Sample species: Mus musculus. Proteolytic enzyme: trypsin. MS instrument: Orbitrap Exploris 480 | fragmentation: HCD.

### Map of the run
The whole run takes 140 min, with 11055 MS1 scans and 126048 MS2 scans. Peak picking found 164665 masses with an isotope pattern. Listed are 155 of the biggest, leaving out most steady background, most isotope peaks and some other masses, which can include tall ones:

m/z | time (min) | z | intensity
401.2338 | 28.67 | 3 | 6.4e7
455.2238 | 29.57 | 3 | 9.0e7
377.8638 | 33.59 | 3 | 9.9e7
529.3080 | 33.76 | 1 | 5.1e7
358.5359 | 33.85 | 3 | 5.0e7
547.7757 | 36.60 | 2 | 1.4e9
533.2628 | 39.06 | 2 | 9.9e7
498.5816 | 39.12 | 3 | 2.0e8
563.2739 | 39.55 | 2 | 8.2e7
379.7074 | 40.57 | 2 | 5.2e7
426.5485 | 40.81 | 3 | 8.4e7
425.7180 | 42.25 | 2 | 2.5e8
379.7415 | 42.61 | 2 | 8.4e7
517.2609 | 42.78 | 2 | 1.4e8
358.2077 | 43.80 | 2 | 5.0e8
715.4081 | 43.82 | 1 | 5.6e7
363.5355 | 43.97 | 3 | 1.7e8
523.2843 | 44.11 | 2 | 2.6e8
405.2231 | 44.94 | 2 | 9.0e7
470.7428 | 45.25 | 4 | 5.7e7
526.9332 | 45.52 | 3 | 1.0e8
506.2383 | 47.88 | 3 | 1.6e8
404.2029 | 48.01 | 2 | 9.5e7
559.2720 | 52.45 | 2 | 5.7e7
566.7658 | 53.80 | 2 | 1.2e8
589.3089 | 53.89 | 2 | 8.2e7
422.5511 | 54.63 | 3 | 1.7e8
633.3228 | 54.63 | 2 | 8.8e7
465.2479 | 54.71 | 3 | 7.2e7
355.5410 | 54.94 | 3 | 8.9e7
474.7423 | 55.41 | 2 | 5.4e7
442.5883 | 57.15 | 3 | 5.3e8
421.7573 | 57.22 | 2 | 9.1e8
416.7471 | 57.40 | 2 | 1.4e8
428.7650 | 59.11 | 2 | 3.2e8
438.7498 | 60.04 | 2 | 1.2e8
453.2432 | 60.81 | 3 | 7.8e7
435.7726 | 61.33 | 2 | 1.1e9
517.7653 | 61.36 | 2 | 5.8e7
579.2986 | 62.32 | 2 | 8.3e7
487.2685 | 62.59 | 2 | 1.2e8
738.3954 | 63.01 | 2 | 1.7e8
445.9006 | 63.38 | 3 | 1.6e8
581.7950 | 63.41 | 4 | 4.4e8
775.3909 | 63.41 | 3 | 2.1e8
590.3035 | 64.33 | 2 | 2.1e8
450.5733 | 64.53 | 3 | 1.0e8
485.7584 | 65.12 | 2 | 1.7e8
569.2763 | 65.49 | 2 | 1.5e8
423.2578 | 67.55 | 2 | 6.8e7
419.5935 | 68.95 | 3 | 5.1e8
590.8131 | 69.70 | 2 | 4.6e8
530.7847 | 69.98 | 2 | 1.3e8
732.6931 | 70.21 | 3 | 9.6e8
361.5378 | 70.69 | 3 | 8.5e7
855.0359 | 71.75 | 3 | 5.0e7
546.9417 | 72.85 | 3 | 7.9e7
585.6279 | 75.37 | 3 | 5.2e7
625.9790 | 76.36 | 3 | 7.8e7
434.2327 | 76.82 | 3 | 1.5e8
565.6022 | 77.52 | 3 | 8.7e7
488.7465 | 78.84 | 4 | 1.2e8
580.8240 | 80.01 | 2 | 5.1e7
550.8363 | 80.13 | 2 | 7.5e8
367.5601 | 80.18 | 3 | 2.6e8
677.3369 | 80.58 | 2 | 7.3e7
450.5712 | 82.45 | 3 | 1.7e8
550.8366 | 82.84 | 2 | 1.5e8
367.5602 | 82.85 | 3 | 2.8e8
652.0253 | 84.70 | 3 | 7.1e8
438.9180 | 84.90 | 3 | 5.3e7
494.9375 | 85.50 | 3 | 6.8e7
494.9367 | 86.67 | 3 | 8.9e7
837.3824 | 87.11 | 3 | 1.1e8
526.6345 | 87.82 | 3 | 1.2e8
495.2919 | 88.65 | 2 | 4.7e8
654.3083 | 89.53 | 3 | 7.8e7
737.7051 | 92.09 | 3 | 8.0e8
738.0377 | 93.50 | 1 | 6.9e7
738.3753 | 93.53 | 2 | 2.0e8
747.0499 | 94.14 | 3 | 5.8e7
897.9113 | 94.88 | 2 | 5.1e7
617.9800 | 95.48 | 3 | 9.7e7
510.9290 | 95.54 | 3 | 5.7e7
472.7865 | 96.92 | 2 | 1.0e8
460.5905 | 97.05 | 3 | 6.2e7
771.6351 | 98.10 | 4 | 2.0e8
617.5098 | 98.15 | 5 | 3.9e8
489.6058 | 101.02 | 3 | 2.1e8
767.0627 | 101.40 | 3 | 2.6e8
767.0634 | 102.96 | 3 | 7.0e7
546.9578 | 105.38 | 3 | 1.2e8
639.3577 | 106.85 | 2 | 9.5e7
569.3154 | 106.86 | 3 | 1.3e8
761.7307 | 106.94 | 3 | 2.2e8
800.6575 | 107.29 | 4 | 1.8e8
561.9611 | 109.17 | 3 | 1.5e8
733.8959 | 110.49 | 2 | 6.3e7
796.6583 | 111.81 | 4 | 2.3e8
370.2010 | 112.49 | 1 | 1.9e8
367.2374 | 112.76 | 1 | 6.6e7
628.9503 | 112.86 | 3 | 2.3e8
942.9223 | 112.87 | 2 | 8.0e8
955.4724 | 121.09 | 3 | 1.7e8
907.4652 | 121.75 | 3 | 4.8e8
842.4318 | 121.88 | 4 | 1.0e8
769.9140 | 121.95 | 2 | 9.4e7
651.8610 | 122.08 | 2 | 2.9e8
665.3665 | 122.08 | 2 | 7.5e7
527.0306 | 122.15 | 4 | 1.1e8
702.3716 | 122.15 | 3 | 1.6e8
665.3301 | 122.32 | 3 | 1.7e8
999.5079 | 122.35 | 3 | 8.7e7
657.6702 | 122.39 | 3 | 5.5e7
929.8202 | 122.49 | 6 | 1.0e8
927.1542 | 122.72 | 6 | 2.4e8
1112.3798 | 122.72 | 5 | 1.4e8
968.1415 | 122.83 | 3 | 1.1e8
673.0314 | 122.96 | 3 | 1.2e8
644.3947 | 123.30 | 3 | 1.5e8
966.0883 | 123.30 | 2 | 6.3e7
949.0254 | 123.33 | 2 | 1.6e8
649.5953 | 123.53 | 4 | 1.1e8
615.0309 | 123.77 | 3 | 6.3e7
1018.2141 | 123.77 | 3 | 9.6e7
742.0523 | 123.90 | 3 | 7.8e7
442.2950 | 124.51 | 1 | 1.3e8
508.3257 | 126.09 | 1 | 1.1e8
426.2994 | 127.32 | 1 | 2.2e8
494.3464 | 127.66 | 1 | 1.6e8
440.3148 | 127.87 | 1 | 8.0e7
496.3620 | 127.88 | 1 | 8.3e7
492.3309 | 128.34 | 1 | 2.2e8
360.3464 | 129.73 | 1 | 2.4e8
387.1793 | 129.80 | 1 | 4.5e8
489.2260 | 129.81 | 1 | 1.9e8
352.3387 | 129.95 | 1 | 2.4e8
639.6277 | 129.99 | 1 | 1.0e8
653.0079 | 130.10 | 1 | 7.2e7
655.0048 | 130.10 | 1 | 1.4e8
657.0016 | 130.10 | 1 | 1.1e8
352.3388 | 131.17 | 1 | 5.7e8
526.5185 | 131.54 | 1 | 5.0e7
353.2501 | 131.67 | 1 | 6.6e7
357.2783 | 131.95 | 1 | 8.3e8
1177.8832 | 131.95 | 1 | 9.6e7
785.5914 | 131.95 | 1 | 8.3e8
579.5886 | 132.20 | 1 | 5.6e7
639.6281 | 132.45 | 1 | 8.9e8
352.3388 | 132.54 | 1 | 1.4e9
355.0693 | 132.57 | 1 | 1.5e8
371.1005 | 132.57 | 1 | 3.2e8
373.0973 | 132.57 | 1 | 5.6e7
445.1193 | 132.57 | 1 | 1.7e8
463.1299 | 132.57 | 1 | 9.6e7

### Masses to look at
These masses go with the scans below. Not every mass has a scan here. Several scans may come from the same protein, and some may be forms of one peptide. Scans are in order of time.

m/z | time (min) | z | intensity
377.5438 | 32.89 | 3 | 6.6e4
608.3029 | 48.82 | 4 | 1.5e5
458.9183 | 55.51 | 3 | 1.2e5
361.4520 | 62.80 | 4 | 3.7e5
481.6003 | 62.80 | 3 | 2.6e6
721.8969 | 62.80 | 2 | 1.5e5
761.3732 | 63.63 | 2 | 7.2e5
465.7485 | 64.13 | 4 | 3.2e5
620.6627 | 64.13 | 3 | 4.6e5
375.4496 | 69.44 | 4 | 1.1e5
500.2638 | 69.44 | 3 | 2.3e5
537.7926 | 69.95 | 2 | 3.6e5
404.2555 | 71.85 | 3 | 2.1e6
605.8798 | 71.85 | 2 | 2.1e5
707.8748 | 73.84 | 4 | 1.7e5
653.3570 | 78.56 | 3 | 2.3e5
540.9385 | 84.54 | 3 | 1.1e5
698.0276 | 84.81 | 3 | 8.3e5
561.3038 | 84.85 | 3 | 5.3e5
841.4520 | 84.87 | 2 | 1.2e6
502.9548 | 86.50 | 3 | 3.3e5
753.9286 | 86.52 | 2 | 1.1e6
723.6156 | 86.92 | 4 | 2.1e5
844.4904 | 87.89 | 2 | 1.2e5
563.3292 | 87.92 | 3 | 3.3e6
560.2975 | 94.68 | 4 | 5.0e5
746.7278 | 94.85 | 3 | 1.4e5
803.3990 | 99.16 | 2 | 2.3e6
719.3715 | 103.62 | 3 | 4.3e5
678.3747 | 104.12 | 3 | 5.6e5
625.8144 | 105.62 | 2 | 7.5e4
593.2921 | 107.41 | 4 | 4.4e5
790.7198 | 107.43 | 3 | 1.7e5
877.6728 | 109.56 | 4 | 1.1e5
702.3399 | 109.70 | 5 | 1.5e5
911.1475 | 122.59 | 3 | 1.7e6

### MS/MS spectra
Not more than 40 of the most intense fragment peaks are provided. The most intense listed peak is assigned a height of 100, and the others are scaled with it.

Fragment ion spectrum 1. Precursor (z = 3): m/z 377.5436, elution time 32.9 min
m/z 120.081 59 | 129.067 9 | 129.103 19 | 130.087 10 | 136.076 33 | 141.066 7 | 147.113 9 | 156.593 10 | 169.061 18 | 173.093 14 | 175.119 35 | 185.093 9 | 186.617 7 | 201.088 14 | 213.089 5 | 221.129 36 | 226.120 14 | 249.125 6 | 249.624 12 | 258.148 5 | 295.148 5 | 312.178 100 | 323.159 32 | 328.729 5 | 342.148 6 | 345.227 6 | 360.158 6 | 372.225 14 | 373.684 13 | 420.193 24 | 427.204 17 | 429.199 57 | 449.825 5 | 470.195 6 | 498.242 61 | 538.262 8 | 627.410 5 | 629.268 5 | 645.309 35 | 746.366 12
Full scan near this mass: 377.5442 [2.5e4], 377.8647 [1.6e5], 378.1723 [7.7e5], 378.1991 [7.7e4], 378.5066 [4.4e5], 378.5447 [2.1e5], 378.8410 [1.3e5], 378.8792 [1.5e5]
Ion assignments: none
Peptide: no confident match

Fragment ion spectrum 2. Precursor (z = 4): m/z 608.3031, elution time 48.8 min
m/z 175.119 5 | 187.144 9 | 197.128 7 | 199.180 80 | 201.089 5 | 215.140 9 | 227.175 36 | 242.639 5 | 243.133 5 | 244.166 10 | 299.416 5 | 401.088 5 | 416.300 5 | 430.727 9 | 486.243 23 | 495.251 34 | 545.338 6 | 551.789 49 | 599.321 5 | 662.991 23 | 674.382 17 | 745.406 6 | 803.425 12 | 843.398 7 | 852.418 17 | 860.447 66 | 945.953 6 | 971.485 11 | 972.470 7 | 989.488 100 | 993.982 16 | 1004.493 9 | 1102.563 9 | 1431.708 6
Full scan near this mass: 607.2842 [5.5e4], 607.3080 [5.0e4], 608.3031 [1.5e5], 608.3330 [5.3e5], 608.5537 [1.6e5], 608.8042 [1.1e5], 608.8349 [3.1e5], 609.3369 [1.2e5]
Ion assignments: y2 (244.166), y8 (860.447), y8^2+ (430.727), y13 (1431.708), y16^2+ (852.418), y18^2+ (993.982), y18^3+ (662.991), b2 (215.140), b16^2+ (843.398), y6-18 (599.321), b2-18 (197.128), a2 (187.144)
Peptide: LTAGTPWGQSQEKEGDKNSATPK [very likely]
Likely co-fragmented peptide: LLEGEEERLK, charge 2, m/z 608.33; its peaks: b2 (227.175), y3 (416.300), y4 (545.338), y5 (674.382), y6 (803.425), y8 (989.488)

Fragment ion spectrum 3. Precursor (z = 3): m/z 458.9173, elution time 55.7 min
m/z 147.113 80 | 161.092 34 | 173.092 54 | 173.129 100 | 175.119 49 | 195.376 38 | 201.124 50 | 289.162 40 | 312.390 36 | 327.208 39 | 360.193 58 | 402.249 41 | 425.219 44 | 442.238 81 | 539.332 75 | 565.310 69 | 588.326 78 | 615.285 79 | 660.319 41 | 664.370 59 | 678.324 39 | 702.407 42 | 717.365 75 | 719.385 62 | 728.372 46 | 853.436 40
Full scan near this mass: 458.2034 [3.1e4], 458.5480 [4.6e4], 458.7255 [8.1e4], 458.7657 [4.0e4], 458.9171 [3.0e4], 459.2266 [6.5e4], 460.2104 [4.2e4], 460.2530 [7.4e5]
Ion assignments: none
Peptide: no confident match

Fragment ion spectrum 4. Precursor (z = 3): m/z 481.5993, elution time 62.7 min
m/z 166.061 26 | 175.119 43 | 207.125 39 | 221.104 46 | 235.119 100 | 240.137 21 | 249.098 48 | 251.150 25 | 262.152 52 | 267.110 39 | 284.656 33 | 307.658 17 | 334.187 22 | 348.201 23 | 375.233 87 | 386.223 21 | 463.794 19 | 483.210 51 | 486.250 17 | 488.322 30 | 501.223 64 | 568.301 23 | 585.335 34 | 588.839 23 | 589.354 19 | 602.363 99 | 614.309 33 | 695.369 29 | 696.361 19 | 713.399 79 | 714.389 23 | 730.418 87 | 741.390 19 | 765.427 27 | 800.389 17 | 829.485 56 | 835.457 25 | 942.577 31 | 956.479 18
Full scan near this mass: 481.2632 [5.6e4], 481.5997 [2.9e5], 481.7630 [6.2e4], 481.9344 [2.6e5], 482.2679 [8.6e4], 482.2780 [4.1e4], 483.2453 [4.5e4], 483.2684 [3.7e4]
Ion assignments: y1 (175.119), y2 (262.152), y3 (375.233), y4 (488.322), y5 (602.363), y6 (730.418), y7 (829.485), y8 (942.577), y10^2+ (588.839), b2 (267.110), b4 (501.223), b5 (614.309), b5^2+ (307.658), y5-17 (585.335), y6-17 (713.399), b2-18 (249.098), b4-18 (483.210), b6-18 (695.369), int. HP-28 (207.125), int. HP (235.119), int. HI (251.150)
Peptide: EHPHIVQNLLSR [near certain]

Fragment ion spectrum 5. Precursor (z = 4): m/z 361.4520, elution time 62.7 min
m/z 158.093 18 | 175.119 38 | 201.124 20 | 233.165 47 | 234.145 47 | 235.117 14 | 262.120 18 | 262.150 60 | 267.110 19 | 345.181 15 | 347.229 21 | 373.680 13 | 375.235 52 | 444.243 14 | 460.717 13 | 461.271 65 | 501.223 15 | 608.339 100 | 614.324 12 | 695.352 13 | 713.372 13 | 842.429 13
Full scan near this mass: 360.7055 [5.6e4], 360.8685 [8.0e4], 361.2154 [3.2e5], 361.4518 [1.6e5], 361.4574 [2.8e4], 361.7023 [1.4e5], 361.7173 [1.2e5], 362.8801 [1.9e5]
The same neutral mass as scan 4, at another charge and at about the same time. Shared peaks include scan 4's b2, b4, y1, y2 and y3.
Ion assignments: y1 (175.119), y2 (262.150), y3 (375.235), b2 (267.110), b4 (501.223), b6 (713.372), y1-17 (158.093), b6-18 (695.352)
Peptide: EHPHIVQNLLSR [near certain]

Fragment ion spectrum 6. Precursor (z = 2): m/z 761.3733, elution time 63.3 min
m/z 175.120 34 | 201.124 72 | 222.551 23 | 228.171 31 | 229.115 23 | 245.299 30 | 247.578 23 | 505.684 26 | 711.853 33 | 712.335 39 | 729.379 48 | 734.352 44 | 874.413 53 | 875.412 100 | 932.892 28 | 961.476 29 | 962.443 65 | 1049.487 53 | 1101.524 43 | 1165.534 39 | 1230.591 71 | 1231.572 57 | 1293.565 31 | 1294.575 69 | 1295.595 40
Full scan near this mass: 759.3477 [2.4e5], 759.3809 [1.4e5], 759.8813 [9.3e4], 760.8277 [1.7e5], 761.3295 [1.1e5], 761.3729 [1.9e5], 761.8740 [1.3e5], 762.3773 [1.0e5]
Ion assignments: y1 (175.120), y6 (734.352), y8 (961.476), y10 (1165.534), y11 (1294.575), y12^2+ (711.853), b2 (228.171), parent-64^2+ (729.379)
Peptide: VKEGM[Oxidation]NIVEAMER [near certain]

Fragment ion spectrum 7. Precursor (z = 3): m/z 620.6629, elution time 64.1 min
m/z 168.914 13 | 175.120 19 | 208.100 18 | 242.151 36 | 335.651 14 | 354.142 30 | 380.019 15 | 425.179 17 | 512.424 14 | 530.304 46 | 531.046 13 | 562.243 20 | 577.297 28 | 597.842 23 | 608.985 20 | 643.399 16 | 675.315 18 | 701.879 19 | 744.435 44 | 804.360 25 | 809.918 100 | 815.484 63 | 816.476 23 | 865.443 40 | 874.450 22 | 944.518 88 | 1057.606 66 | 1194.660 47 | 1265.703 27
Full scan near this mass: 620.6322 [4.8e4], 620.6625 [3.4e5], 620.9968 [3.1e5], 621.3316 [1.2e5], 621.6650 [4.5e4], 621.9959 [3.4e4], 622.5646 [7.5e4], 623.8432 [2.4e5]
Ion assignments: y1 (175.120), y4 (530.304), y5 (643.399), y6 (744.435), y7 (815.484), y8 (944.518), y9 (1057.606), y10 (1194.660), y10^2+ (597.842), y11 (1265.703), y12^2+ (701.879), y14^2+ (809.918), b2 (242.151), y15-17^2+ (865.443), int. SEH (354.142), int. SEHA (425.179)
Peptide: LQSEHAHLEATINQLR [near certain]

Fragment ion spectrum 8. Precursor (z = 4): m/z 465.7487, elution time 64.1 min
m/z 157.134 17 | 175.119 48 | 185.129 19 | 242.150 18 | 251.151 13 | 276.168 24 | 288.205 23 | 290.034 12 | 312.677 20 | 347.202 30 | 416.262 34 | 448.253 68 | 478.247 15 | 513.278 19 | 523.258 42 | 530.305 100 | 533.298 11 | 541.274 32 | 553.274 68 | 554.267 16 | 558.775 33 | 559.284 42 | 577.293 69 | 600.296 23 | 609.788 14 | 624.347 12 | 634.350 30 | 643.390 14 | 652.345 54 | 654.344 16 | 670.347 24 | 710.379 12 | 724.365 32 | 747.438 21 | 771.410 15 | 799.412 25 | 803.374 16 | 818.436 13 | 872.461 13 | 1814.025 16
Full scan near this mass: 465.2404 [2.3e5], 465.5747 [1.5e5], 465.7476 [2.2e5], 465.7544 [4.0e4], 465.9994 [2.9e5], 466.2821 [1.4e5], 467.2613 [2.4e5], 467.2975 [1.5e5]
Same neutral mass as scan 7, in a different charge state and at about the same time. Shared peaks include scan 7's b2, y1, y4 and y5.
Ion assignments: y1 (175.119), y2 (288.205), y3 (416.262), y4 (530.305), y5 (643.390), b2 (242.150), b7 (803.374), b9^2+ (523.258), b10^2+ (558.775), y4-17 (513.278), y11-18^2+ (624.347), b11-18^2+ (600.296)
Peptide: LQSEHAHLEATINQLR [near certain]

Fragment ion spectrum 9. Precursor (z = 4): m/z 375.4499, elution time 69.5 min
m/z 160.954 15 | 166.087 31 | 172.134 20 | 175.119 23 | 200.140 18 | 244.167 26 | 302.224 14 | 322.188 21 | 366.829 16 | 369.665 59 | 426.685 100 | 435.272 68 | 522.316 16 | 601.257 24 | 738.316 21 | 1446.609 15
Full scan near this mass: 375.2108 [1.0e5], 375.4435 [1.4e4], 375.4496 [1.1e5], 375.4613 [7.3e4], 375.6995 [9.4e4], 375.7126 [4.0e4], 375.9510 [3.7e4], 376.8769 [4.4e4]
Ion assignments: y1 (175.119), y2 (322.188), y3 (435.272), b5 (601.257), b6 (738.316), b6^2+ (369.665), b7^2+ (426.685)
Peptide: REDAEHNLVLFR [near certain]

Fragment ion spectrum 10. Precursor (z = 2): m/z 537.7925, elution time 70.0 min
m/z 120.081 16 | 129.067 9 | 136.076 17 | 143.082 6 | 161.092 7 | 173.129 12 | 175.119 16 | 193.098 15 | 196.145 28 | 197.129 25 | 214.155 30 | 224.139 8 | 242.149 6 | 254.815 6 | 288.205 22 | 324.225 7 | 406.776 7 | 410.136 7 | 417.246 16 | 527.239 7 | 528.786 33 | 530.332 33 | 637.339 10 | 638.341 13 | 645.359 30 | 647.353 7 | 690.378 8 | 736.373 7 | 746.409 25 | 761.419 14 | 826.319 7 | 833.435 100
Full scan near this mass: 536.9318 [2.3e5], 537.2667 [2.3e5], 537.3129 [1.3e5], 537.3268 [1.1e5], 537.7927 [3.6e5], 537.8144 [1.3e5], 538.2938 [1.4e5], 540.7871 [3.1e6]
Ion assignments: y1 (175.119), y2 (288.205), y3 (417.246), y4 (530.332), y5 (645.359), y6 (746.409), y7 (833.435), b2 (242.149), b2-18 (224.139), b5-18 (527.239), a2 (214.155), parent-18^2+ (528.786)
Peptide: QLSTDLELR [near certain]

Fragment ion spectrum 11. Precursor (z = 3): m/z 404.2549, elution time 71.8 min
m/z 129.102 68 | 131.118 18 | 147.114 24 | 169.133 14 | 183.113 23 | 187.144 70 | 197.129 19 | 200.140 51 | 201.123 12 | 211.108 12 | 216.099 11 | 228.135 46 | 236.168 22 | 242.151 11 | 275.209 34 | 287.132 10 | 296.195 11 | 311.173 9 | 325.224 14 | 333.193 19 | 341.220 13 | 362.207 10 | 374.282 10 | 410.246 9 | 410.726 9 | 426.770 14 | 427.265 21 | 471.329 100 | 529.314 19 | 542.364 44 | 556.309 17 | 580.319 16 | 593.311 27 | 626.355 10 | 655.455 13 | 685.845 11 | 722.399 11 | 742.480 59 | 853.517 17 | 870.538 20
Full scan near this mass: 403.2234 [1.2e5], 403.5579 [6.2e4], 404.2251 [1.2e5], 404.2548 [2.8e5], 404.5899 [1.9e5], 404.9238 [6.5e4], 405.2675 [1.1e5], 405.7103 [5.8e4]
Ion assignments: y1 (147.114), y2 (275.209), y3 (374.282), y4 (471.329), y4^2+ (236.168), y5 (542.364), y6 (655.455), y7 (742.480), y8 (870.538), b2 (228.135), b3 (341.220), b5 (556.309), y1-18 (129.102), y8-17 (853.517), y8-18^2+ (426.770), y8-17^2+ (427.265), b2-17 (211.108), a2 (200.140), int. PV-28 (169.133), int. SL-18 (183.113), int. PV (197.129), int. SL (201.123), int. QS (216.099), int. IQ (242.151), int. PVK (325.224)
Peptide: LNIQSLAPVKK [near certain]

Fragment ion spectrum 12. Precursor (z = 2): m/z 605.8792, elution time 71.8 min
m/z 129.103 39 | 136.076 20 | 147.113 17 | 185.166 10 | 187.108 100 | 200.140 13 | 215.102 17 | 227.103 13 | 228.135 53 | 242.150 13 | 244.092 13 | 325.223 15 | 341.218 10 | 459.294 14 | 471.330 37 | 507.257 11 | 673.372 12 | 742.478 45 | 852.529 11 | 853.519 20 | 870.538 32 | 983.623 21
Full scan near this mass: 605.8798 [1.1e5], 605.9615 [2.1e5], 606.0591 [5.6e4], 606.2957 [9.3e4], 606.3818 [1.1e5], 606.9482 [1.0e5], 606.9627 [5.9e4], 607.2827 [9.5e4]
The same neutral mass as scan 11, at another charge and at about the same time. Recurring here: scan 11's b2, b3, y1, y4, y7 and y8.
Ion assignments: y1 (147.113), y4 (471.330), y7 (742.478), y8 (870.538), y9 (983.623), b2 (228.135), b3 (341.218), y1-18 (129.103), y8-18 (852.529), y8-17 (853.519), a2 (200.140), int. IQ (242.150), int. PVK (325.223)
Peptide: LNIQSLAPVKK [near certain]

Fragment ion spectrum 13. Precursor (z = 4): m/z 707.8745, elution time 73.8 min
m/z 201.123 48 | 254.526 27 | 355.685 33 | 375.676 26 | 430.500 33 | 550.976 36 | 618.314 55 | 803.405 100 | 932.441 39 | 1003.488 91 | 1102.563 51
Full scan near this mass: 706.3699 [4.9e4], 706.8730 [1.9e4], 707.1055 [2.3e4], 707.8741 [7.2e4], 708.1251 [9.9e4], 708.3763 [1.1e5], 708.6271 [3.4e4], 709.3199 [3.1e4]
Ion assignments: y5 (618.314), y7 (803.405), y8 (932.441), y9 (1003.488), y10 (1102.563), b2 (201.123)
Peptide: VTSGVKPSGLQVSTTGQVVAEGQESVQR [toss-up]

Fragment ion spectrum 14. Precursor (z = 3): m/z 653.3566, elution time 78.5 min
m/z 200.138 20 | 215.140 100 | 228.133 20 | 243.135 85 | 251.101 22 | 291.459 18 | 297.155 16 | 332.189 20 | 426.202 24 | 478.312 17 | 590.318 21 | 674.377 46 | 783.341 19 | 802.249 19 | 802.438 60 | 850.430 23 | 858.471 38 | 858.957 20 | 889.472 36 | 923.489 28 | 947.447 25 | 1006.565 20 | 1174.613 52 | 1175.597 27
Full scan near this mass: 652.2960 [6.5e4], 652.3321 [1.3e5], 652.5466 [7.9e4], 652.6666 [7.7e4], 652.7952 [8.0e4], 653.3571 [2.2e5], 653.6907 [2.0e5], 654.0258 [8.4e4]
Ion assignments: y6 (674.377), y7 (802.438), y8 (889.472), y11 (1174.613), y16^2+ (858.471), b2 (243.135), a2 (215.140), int. LN-28 (200.138), int. LN (228.133)
Peptide: IELNSVKGEVSQAQNTLK [very likely]

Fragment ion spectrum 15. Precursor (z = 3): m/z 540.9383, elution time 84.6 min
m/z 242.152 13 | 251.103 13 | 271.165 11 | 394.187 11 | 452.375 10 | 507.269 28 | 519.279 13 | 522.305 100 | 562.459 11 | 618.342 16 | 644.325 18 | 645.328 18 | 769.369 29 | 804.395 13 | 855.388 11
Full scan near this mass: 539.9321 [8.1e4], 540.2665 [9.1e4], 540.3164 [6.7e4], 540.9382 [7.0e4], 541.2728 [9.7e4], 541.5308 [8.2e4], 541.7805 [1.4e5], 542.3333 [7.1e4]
Ion assignments: y5 (519.279), y6 (618.342), b4 (394.187), b5 (507.269), b7 (769.369)
Peptide: HANALFDYAVTGDVK [very likely]

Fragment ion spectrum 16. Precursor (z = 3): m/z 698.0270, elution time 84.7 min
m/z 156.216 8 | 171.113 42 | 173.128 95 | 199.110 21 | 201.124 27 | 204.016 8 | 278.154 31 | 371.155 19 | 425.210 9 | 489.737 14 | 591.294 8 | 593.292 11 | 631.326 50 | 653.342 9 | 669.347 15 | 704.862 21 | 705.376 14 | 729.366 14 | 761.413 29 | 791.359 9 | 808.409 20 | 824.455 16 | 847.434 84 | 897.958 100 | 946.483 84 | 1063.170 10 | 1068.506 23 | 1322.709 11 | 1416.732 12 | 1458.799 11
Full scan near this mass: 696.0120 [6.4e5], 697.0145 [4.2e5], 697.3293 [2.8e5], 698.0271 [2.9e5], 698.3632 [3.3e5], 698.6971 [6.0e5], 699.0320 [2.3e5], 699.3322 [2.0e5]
Ion assignments: y2 (278.154), y10 (1068.506), y12^2+ (669.347), y13^2+ (704.862), y14^2+ (761.413), y16^2+ (847.434), y17^2+ (897.958), y18^2+ (946.483), y18^3+ (631.326), b2 (201.124), a2 (173.128), int. PT-28 (171.113), int. PT (199.110), int. PTGD (371.155)
Peptide: TVPTGDLALRPGTVSGYEMK [very likely]

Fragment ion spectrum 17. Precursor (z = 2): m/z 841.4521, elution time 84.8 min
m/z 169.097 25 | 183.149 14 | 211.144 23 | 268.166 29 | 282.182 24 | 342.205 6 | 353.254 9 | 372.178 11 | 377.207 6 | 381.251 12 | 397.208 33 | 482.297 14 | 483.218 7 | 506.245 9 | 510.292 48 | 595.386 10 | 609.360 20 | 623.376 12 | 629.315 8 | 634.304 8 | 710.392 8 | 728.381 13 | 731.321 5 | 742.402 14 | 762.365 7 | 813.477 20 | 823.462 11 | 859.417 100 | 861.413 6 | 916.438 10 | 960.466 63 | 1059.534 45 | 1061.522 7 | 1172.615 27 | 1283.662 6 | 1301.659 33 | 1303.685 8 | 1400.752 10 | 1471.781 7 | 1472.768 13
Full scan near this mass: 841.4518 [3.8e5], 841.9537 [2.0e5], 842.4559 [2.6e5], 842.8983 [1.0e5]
Ion assignments: y3 (377.207), y4 (506.245), y5 (634.304), y7 (762.365), y8 (859.417), y9 (960.466), y10 (1059.534), y11 (1172.615), y12 (1301.659), y14 (1471.781), b2 (211.144), b3 (282.182), b4 (381.251), b5 (510.292), b6 (623.376), y12-18 (1283.662), a2 (183.149), a4 (353.254), a5 (482.297), a6 (595.386), int. PA (169.097), int. PAV (268.166), int. VEL (342.205), int. PAVE (397.208), int. PGAQE (483.218), int. PAVELV (609.360)
Peptide: IPAVELVTPGAQETEK [near certain]

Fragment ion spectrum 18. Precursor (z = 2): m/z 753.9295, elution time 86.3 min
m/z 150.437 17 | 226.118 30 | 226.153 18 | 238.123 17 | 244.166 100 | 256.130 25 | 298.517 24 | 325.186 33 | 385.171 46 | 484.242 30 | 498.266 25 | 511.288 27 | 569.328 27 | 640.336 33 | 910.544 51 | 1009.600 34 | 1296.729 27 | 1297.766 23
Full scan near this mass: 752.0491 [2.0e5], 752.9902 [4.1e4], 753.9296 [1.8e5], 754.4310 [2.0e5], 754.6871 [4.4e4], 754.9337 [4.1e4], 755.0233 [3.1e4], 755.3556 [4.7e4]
Ion assignments: y2 (244.166), y9 (910.544), y10 (1009.600), y13 (1296.729), y2-18 (226.153), y13-17^2+ (640.336), int. PQ (226.118), int. PSA (256.130), int. VPQ (325.186), int. PSAE (385.171), int. PSAEV (484.242), int. PQVSV (511.288)
Peptide: LPSAEVGVPQVSVPK [very likely]

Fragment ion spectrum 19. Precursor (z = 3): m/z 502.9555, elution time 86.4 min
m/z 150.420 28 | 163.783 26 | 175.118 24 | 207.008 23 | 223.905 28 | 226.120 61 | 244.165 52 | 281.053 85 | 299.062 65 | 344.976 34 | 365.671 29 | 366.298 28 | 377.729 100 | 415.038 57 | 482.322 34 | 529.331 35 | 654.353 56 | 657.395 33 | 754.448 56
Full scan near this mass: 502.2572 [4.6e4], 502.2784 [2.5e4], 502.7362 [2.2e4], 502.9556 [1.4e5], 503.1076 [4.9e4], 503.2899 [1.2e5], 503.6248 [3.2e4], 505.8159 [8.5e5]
Ion assignments: y2 (244.165), y5 (529.331), y6 (657.395), y7 (754.448), y7^2+ (377.729), b7 (654.353)
Peptide: LPSAEVGVPQVSVPK [very likely]

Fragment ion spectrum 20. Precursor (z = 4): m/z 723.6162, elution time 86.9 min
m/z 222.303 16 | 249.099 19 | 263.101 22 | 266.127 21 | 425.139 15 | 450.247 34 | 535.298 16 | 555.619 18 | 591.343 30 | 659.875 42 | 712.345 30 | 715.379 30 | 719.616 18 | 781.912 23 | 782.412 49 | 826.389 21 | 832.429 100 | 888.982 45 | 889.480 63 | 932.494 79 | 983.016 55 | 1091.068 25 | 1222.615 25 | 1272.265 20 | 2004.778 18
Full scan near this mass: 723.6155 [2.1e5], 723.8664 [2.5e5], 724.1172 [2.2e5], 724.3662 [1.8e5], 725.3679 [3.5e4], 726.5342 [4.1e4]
Ion assignments: y10^2+ (591.343), y11^2+ (659.875), y13^2+ (781.912), y14^2+ (832.429), y15^2+ (888.982), y16^2+ (932.494), y17^2+ (983.016), b2 (266.127), b4 (450.247), b6 (712.345), b7 (826.389), b2-17 (249.099), y15^2+ isotope (889.480)
Peptide: HQAIFDNTTSLTDEHLNPIRENLGR [very likely]

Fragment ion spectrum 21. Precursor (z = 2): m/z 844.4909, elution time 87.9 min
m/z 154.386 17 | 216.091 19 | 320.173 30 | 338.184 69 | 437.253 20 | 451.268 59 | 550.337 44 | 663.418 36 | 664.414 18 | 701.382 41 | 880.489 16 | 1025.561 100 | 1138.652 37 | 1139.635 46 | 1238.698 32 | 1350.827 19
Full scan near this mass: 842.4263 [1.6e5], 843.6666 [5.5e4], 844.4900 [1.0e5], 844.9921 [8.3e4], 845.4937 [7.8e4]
Ion assignments: y6 (701.382), y9 (1025.561), y10 (1138.652), b3 (338.184), b4 (451.268), b5 (550.337), b6 (663.418), b3-18 (320.173), int. SHLV (437.253)
Peptide: ISHLVLPVQPENTLK [very likely]

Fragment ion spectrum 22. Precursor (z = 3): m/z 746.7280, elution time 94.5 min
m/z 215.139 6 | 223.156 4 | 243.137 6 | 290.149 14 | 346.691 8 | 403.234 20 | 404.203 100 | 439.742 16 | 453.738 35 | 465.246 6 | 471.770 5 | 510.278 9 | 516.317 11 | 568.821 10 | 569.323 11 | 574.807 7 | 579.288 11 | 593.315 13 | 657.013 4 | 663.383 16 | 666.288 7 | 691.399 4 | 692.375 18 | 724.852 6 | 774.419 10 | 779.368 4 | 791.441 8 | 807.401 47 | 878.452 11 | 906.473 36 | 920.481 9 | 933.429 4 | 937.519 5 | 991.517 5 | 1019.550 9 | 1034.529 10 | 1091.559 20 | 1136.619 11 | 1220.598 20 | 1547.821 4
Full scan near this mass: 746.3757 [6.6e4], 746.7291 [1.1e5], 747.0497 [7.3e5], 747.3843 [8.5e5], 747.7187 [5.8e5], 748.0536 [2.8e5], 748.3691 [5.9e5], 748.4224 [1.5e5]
Ion assignments: y5 (593.315), y6 (692.375), y6^2+ (346.691), y7^2+ (403.234), y8^2+ (471.770), y10 (1136.619), y10^2+ (568.821), y14 (1547.821), y14^2+ (774.419), b17^2+ (920.481), y10^2+ isotope (569.323)
Peptide: LDGYELPNSLPPHLVPPSHR [very likely]

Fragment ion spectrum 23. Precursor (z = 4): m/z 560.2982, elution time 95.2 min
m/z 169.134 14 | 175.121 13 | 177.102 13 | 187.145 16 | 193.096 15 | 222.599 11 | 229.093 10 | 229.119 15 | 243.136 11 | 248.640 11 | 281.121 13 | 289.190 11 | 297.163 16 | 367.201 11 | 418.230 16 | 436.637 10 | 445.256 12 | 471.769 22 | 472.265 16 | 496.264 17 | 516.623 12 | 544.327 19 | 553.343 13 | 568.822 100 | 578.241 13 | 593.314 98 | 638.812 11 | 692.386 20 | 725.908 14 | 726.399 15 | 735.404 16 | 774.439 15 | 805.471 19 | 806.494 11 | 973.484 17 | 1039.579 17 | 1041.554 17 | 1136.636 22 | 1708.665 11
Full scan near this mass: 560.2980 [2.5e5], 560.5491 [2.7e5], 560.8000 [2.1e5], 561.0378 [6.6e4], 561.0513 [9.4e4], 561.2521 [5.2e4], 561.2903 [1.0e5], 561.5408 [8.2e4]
The same neutral mass as scan 22, at another charge. Shared peaks include scan 22's y5, y6, y8^2+, y10 and y10^2+.
Ion assignments: y1 (175.121), y4 (496.264), y5 (593.314), y5^2+ (297.163), y6 (692.386), y7 (805.471), y8^2+ (471.769), y9 (1039.579), y10 (1136.636), y10^2+ (568.822), y13^2+ (725.908), y14^2+ (774.439), y14^3+ (516.623), b2 (229.119), b5 (578.241), int. EL (243.136), int. LPPH (445.256), int. PPHLV (544.327)
Peptide: LDGYELPNSLPPHLVPPSHR [near certain]

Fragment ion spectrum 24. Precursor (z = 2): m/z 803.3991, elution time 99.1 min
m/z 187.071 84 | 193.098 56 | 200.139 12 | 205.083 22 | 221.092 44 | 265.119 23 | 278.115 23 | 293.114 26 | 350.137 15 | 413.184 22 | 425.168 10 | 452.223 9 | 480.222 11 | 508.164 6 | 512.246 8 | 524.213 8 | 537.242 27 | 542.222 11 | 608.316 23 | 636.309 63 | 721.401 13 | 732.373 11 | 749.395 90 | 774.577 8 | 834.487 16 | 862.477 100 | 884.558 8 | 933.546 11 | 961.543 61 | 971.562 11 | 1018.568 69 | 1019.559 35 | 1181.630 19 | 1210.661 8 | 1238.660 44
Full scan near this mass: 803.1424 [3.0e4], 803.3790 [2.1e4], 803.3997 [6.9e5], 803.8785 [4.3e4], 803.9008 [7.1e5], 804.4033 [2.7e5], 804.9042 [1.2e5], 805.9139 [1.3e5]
Ion assignments: y2 (205.083), y4 (425.168), b4 (480.222), b5 (537.242), b6 (636.309), b7 (749.395), b8 (862.477), b9 (961.543), b10 (1018.568), b11 (1181.630), b12 (1238.660), y2-18 (187.071), y3-18 (350.137), b7-17 (732.373), a2 (200.139), a4 (452.223), a6 (608.316), a7 (721.401), a8 (834.487), a12 (1210.661), int. GY-28 (193.098), int. GY (221.092), int. YE-28 (265.119), int. GYG (278.115), int. YE (293.114)
Peptide: NLDHGVLLVGYGYEG [near certain]

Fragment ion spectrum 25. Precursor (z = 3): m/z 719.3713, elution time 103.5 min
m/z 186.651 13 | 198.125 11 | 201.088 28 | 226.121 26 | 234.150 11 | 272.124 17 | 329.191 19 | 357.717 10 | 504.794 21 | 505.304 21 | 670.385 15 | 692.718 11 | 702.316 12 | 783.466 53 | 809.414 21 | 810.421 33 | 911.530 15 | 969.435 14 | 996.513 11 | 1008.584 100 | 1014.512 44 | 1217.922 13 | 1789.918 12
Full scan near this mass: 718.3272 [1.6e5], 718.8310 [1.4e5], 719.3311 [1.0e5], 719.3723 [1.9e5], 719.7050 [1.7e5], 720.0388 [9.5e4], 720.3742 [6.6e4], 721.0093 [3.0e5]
Ion assignments: y3 (329.191), y6 (670.385), y7 (783.466), y8 (911.530), y9 (1008.584), y9^2+ (504.794), b2 (201.088), b3 (272.124)
Peptide: AEAEAATGAGFTAPQIELVGPR [toss-up]; or AEAEAATGAGFTAPQLELVGPR [toss-up]

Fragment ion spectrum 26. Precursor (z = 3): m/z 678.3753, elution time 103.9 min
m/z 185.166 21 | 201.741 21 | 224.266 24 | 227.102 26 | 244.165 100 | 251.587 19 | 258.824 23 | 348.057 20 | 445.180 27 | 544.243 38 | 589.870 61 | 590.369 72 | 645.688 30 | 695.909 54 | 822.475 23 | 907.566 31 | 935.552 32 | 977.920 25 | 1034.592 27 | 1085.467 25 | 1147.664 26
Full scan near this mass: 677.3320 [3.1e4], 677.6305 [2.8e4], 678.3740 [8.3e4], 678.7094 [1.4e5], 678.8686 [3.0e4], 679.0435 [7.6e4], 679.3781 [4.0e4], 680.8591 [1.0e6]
Ion assignments: y2 (244.165), y10^2+ (589.870), y12^2+ (695.909), b5 (544.243), y10^2+ isotope (590.369)
Peptide: VPEM[Oxidation]AVPDVRLPEVQLPK [toss-up]

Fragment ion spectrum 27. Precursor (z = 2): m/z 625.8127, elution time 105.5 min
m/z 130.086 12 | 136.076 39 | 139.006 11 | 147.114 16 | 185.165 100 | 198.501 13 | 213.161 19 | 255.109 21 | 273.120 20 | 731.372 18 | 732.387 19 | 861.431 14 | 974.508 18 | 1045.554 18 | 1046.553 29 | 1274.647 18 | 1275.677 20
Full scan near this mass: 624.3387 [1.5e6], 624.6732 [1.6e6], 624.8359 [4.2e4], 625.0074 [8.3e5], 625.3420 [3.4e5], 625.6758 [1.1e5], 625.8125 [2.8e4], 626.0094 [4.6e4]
Ion assignments: none
Peptide: unassigned

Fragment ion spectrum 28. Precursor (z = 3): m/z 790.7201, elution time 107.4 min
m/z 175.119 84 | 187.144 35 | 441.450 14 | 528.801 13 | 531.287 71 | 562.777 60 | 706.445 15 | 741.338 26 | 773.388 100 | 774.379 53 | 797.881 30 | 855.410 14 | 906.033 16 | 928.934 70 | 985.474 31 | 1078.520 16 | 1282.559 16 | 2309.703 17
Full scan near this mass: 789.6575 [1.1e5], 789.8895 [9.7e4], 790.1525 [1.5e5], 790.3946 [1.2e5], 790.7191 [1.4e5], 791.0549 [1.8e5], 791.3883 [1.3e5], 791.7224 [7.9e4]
Ion assignments: y1 (175.119), y9^2+ (562.777), y12^2+ (741.338), y13^2+ (797.881), y14^2+ (855.410), y15^2+ (928.934), y16^2+ (985.474), y17^2+ (1078.520), a2 (187.144)
Peptide: TLWLFDINQDPEERHDVSR [very likely]

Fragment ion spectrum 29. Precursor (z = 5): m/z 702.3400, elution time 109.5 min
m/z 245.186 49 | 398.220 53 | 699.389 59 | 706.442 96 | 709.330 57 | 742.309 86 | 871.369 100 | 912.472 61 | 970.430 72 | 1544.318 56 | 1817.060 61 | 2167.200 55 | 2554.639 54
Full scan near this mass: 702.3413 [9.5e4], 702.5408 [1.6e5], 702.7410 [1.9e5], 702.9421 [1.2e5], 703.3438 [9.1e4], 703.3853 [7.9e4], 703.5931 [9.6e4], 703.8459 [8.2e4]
Ion assignments: y4 (398.220), y8 (742.309), y9 (871.369), y10 (970.430), b6 (699.389)
Peptide: TFHLSLPDVELTSPVSSHAEYQVVEGDGDGGHK [toss-up]

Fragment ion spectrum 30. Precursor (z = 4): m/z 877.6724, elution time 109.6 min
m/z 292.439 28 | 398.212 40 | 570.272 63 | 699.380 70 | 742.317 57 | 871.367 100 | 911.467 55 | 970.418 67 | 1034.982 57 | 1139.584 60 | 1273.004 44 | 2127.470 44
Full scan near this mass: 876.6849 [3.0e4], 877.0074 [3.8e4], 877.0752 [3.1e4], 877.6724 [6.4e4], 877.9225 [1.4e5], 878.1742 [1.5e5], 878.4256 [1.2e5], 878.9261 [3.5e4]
Ion assignments: y4 (398.212), y6 (570.272), y8 (742.317), y9 (871.367), y10 (970.418), b6 (699.380), b8 (911.467), b10 (1139.584)
Peptide: TFHLSLPDVELTSPVSSHAEYQVVEGDGDGGHK [very likely]

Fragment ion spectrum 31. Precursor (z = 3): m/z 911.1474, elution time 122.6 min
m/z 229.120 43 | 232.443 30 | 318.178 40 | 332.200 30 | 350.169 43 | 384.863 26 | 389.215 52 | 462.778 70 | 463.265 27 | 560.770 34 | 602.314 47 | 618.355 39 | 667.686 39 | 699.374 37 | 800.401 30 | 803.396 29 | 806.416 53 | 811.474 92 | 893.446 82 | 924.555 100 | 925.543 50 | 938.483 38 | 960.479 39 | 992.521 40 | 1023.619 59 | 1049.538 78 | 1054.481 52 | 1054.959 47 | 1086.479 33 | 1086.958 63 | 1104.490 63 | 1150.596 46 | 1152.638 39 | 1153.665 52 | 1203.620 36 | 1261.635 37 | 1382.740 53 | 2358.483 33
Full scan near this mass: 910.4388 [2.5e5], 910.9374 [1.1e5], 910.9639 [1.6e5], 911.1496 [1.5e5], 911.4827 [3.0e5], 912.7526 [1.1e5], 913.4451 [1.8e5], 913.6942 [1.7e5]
Ion assignments: y4 (318.178), y5 (389.215), y7 (602.314), y9 (806.416), y10 (893.446), y11 (992.521), y12 (1049.538), y13 (1150.596), b7 (811.474), b8 (924.555), b8^2+ (462.778), b9 (1023.619), b12 (1382.740), y14-17 (1261.635), b11-18^2+ (618.355), int. VE (229.120)
Peptide: RAELVEIIVETEAQTGVSGFNVAGGGK [very likely]

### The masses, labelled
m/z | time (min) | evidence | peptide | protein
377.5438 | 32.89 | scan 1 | no label | -
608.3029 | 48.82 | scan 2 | LTAGTPWGQSQEKEGDKNSATPK | Fyb1
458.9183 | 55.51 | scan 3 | no label | -
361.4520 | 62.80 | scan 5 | EHPHIVQNLLSR | Arsb
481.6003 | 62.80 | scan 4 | EHPHIVQNLLSR | Arsb
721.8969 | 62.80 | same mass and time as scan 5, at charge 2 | EHPHIVQNLLSR | Arsb
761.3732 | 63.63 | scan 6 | VKEGM[Oxidation]NIVEAMER | Ppia
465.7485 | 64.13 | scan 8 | LQSEHAHLEATINQLR | Eea1
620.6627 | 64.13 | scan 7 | LQSEHAHLEATINQLR | Eea1
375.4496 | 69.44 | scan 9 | REDAEHNLVLFR | Prph
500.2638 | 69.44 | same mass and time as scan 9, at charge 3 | REDAEHNLVLFR | Prph
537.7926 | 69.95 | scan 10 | QLSTDLELR | Eea1
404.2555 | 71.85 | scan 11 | LNIQSLAPVKK | Prx
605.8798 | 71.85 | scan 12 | LNIQSLAPVKK | Prx
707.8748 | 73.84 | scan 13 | VTSGVKPSGLQVSTTGQVVAEGQESVQR (uncertain) | Prx, if the peptide is right
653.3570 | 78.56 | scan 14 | IELNSVKGEVSQAQNTLK | Eea1
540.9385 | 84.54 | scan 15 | HANALFDYAVTGDVK | Nfkb1
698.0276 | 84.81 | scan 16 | TVPTGDLALRPGTVSGYEMK | Prx
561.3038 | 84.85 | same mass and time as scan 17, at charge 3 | IPAVELVTPGAQETEK | Prx
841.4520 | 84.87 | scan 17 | IPAVELVTPGAQETEK | Prx
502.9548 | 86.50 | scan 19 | LPSAEVGVPQVSVPK | Prx
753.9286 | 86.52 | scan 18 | LPSAEVGVPQVSVPK | Prx
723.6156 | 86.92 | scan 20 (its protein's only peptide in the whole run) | HQAIFDNTTSLTDEHLNPIRENLGR | Ripk1 (rests on one peptide)
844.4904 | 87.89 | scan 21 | ISHLVLPVQPENTLK | Tor1aip1
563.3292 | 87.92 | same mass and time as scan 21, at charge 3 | ISHLVLPVQPENTLK | Tor1aip1
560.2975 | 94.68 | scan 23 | LDGYELPNSLPPHLVPPSHR | Ehd4
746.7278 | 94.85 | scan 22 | LDGYELPNSLPPHLVPPSHR | Ehd4
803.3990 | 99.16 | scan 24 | NLDHGVLLVGYGYEG | Ctsl
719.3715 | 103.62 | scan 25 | AEAEAATGAGFTAPQIELVGPR (I or L uncertain) | Prx
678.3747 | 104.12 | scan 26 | VPEM[Oxidation]AVPDVRLPEVQLPK (uncertain) | Prx, if the peptide is right
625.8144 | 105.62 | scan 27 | no label | -
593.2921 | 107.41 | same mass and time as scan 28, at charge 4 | TLWLFDINQDPEERHDVSR | Arsb
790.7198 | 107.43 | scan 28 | TLWLFDINQDPEERHDVSR | Arsb
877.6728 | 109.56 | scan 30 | TFHLSLPDVELTSPVSSHAEYQVVEGDGDGGHK | Prx
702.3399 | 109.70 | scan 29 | TFHLSLPDVELTSPVSSHAEYQVVEGDGDGGHK (uncertain) | Prx, if the peptide is right
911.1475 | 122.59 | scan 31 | RAELVEIIVETEAQTGVSGFNVAGGGK | Prx

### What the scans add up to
- Scans 4, 5 and 28: 2 peptides of Arylsulfatase B (Arsb, P50429). These scans cover residues 472-502 of its 534 residues.
- Scans 7, 8, 10 and 14: 3 peptides of Early endosome antigen 1 (Eea1, Q8BL66). These scans cover residues 258-273, 758-766 and 931-948 of its 1411 residues.
- Scans 11, 12, 16, 17, 18, 19, 25, 30 and 31: 7 peptides of Periaxin (Prx, O55103). These scans cover residues 13-39, 99-118, 127-137, 219-255, 1042-1057 and 1205-1237 of its 1391 residues. Scans 13, 26 and 29 may belong here too.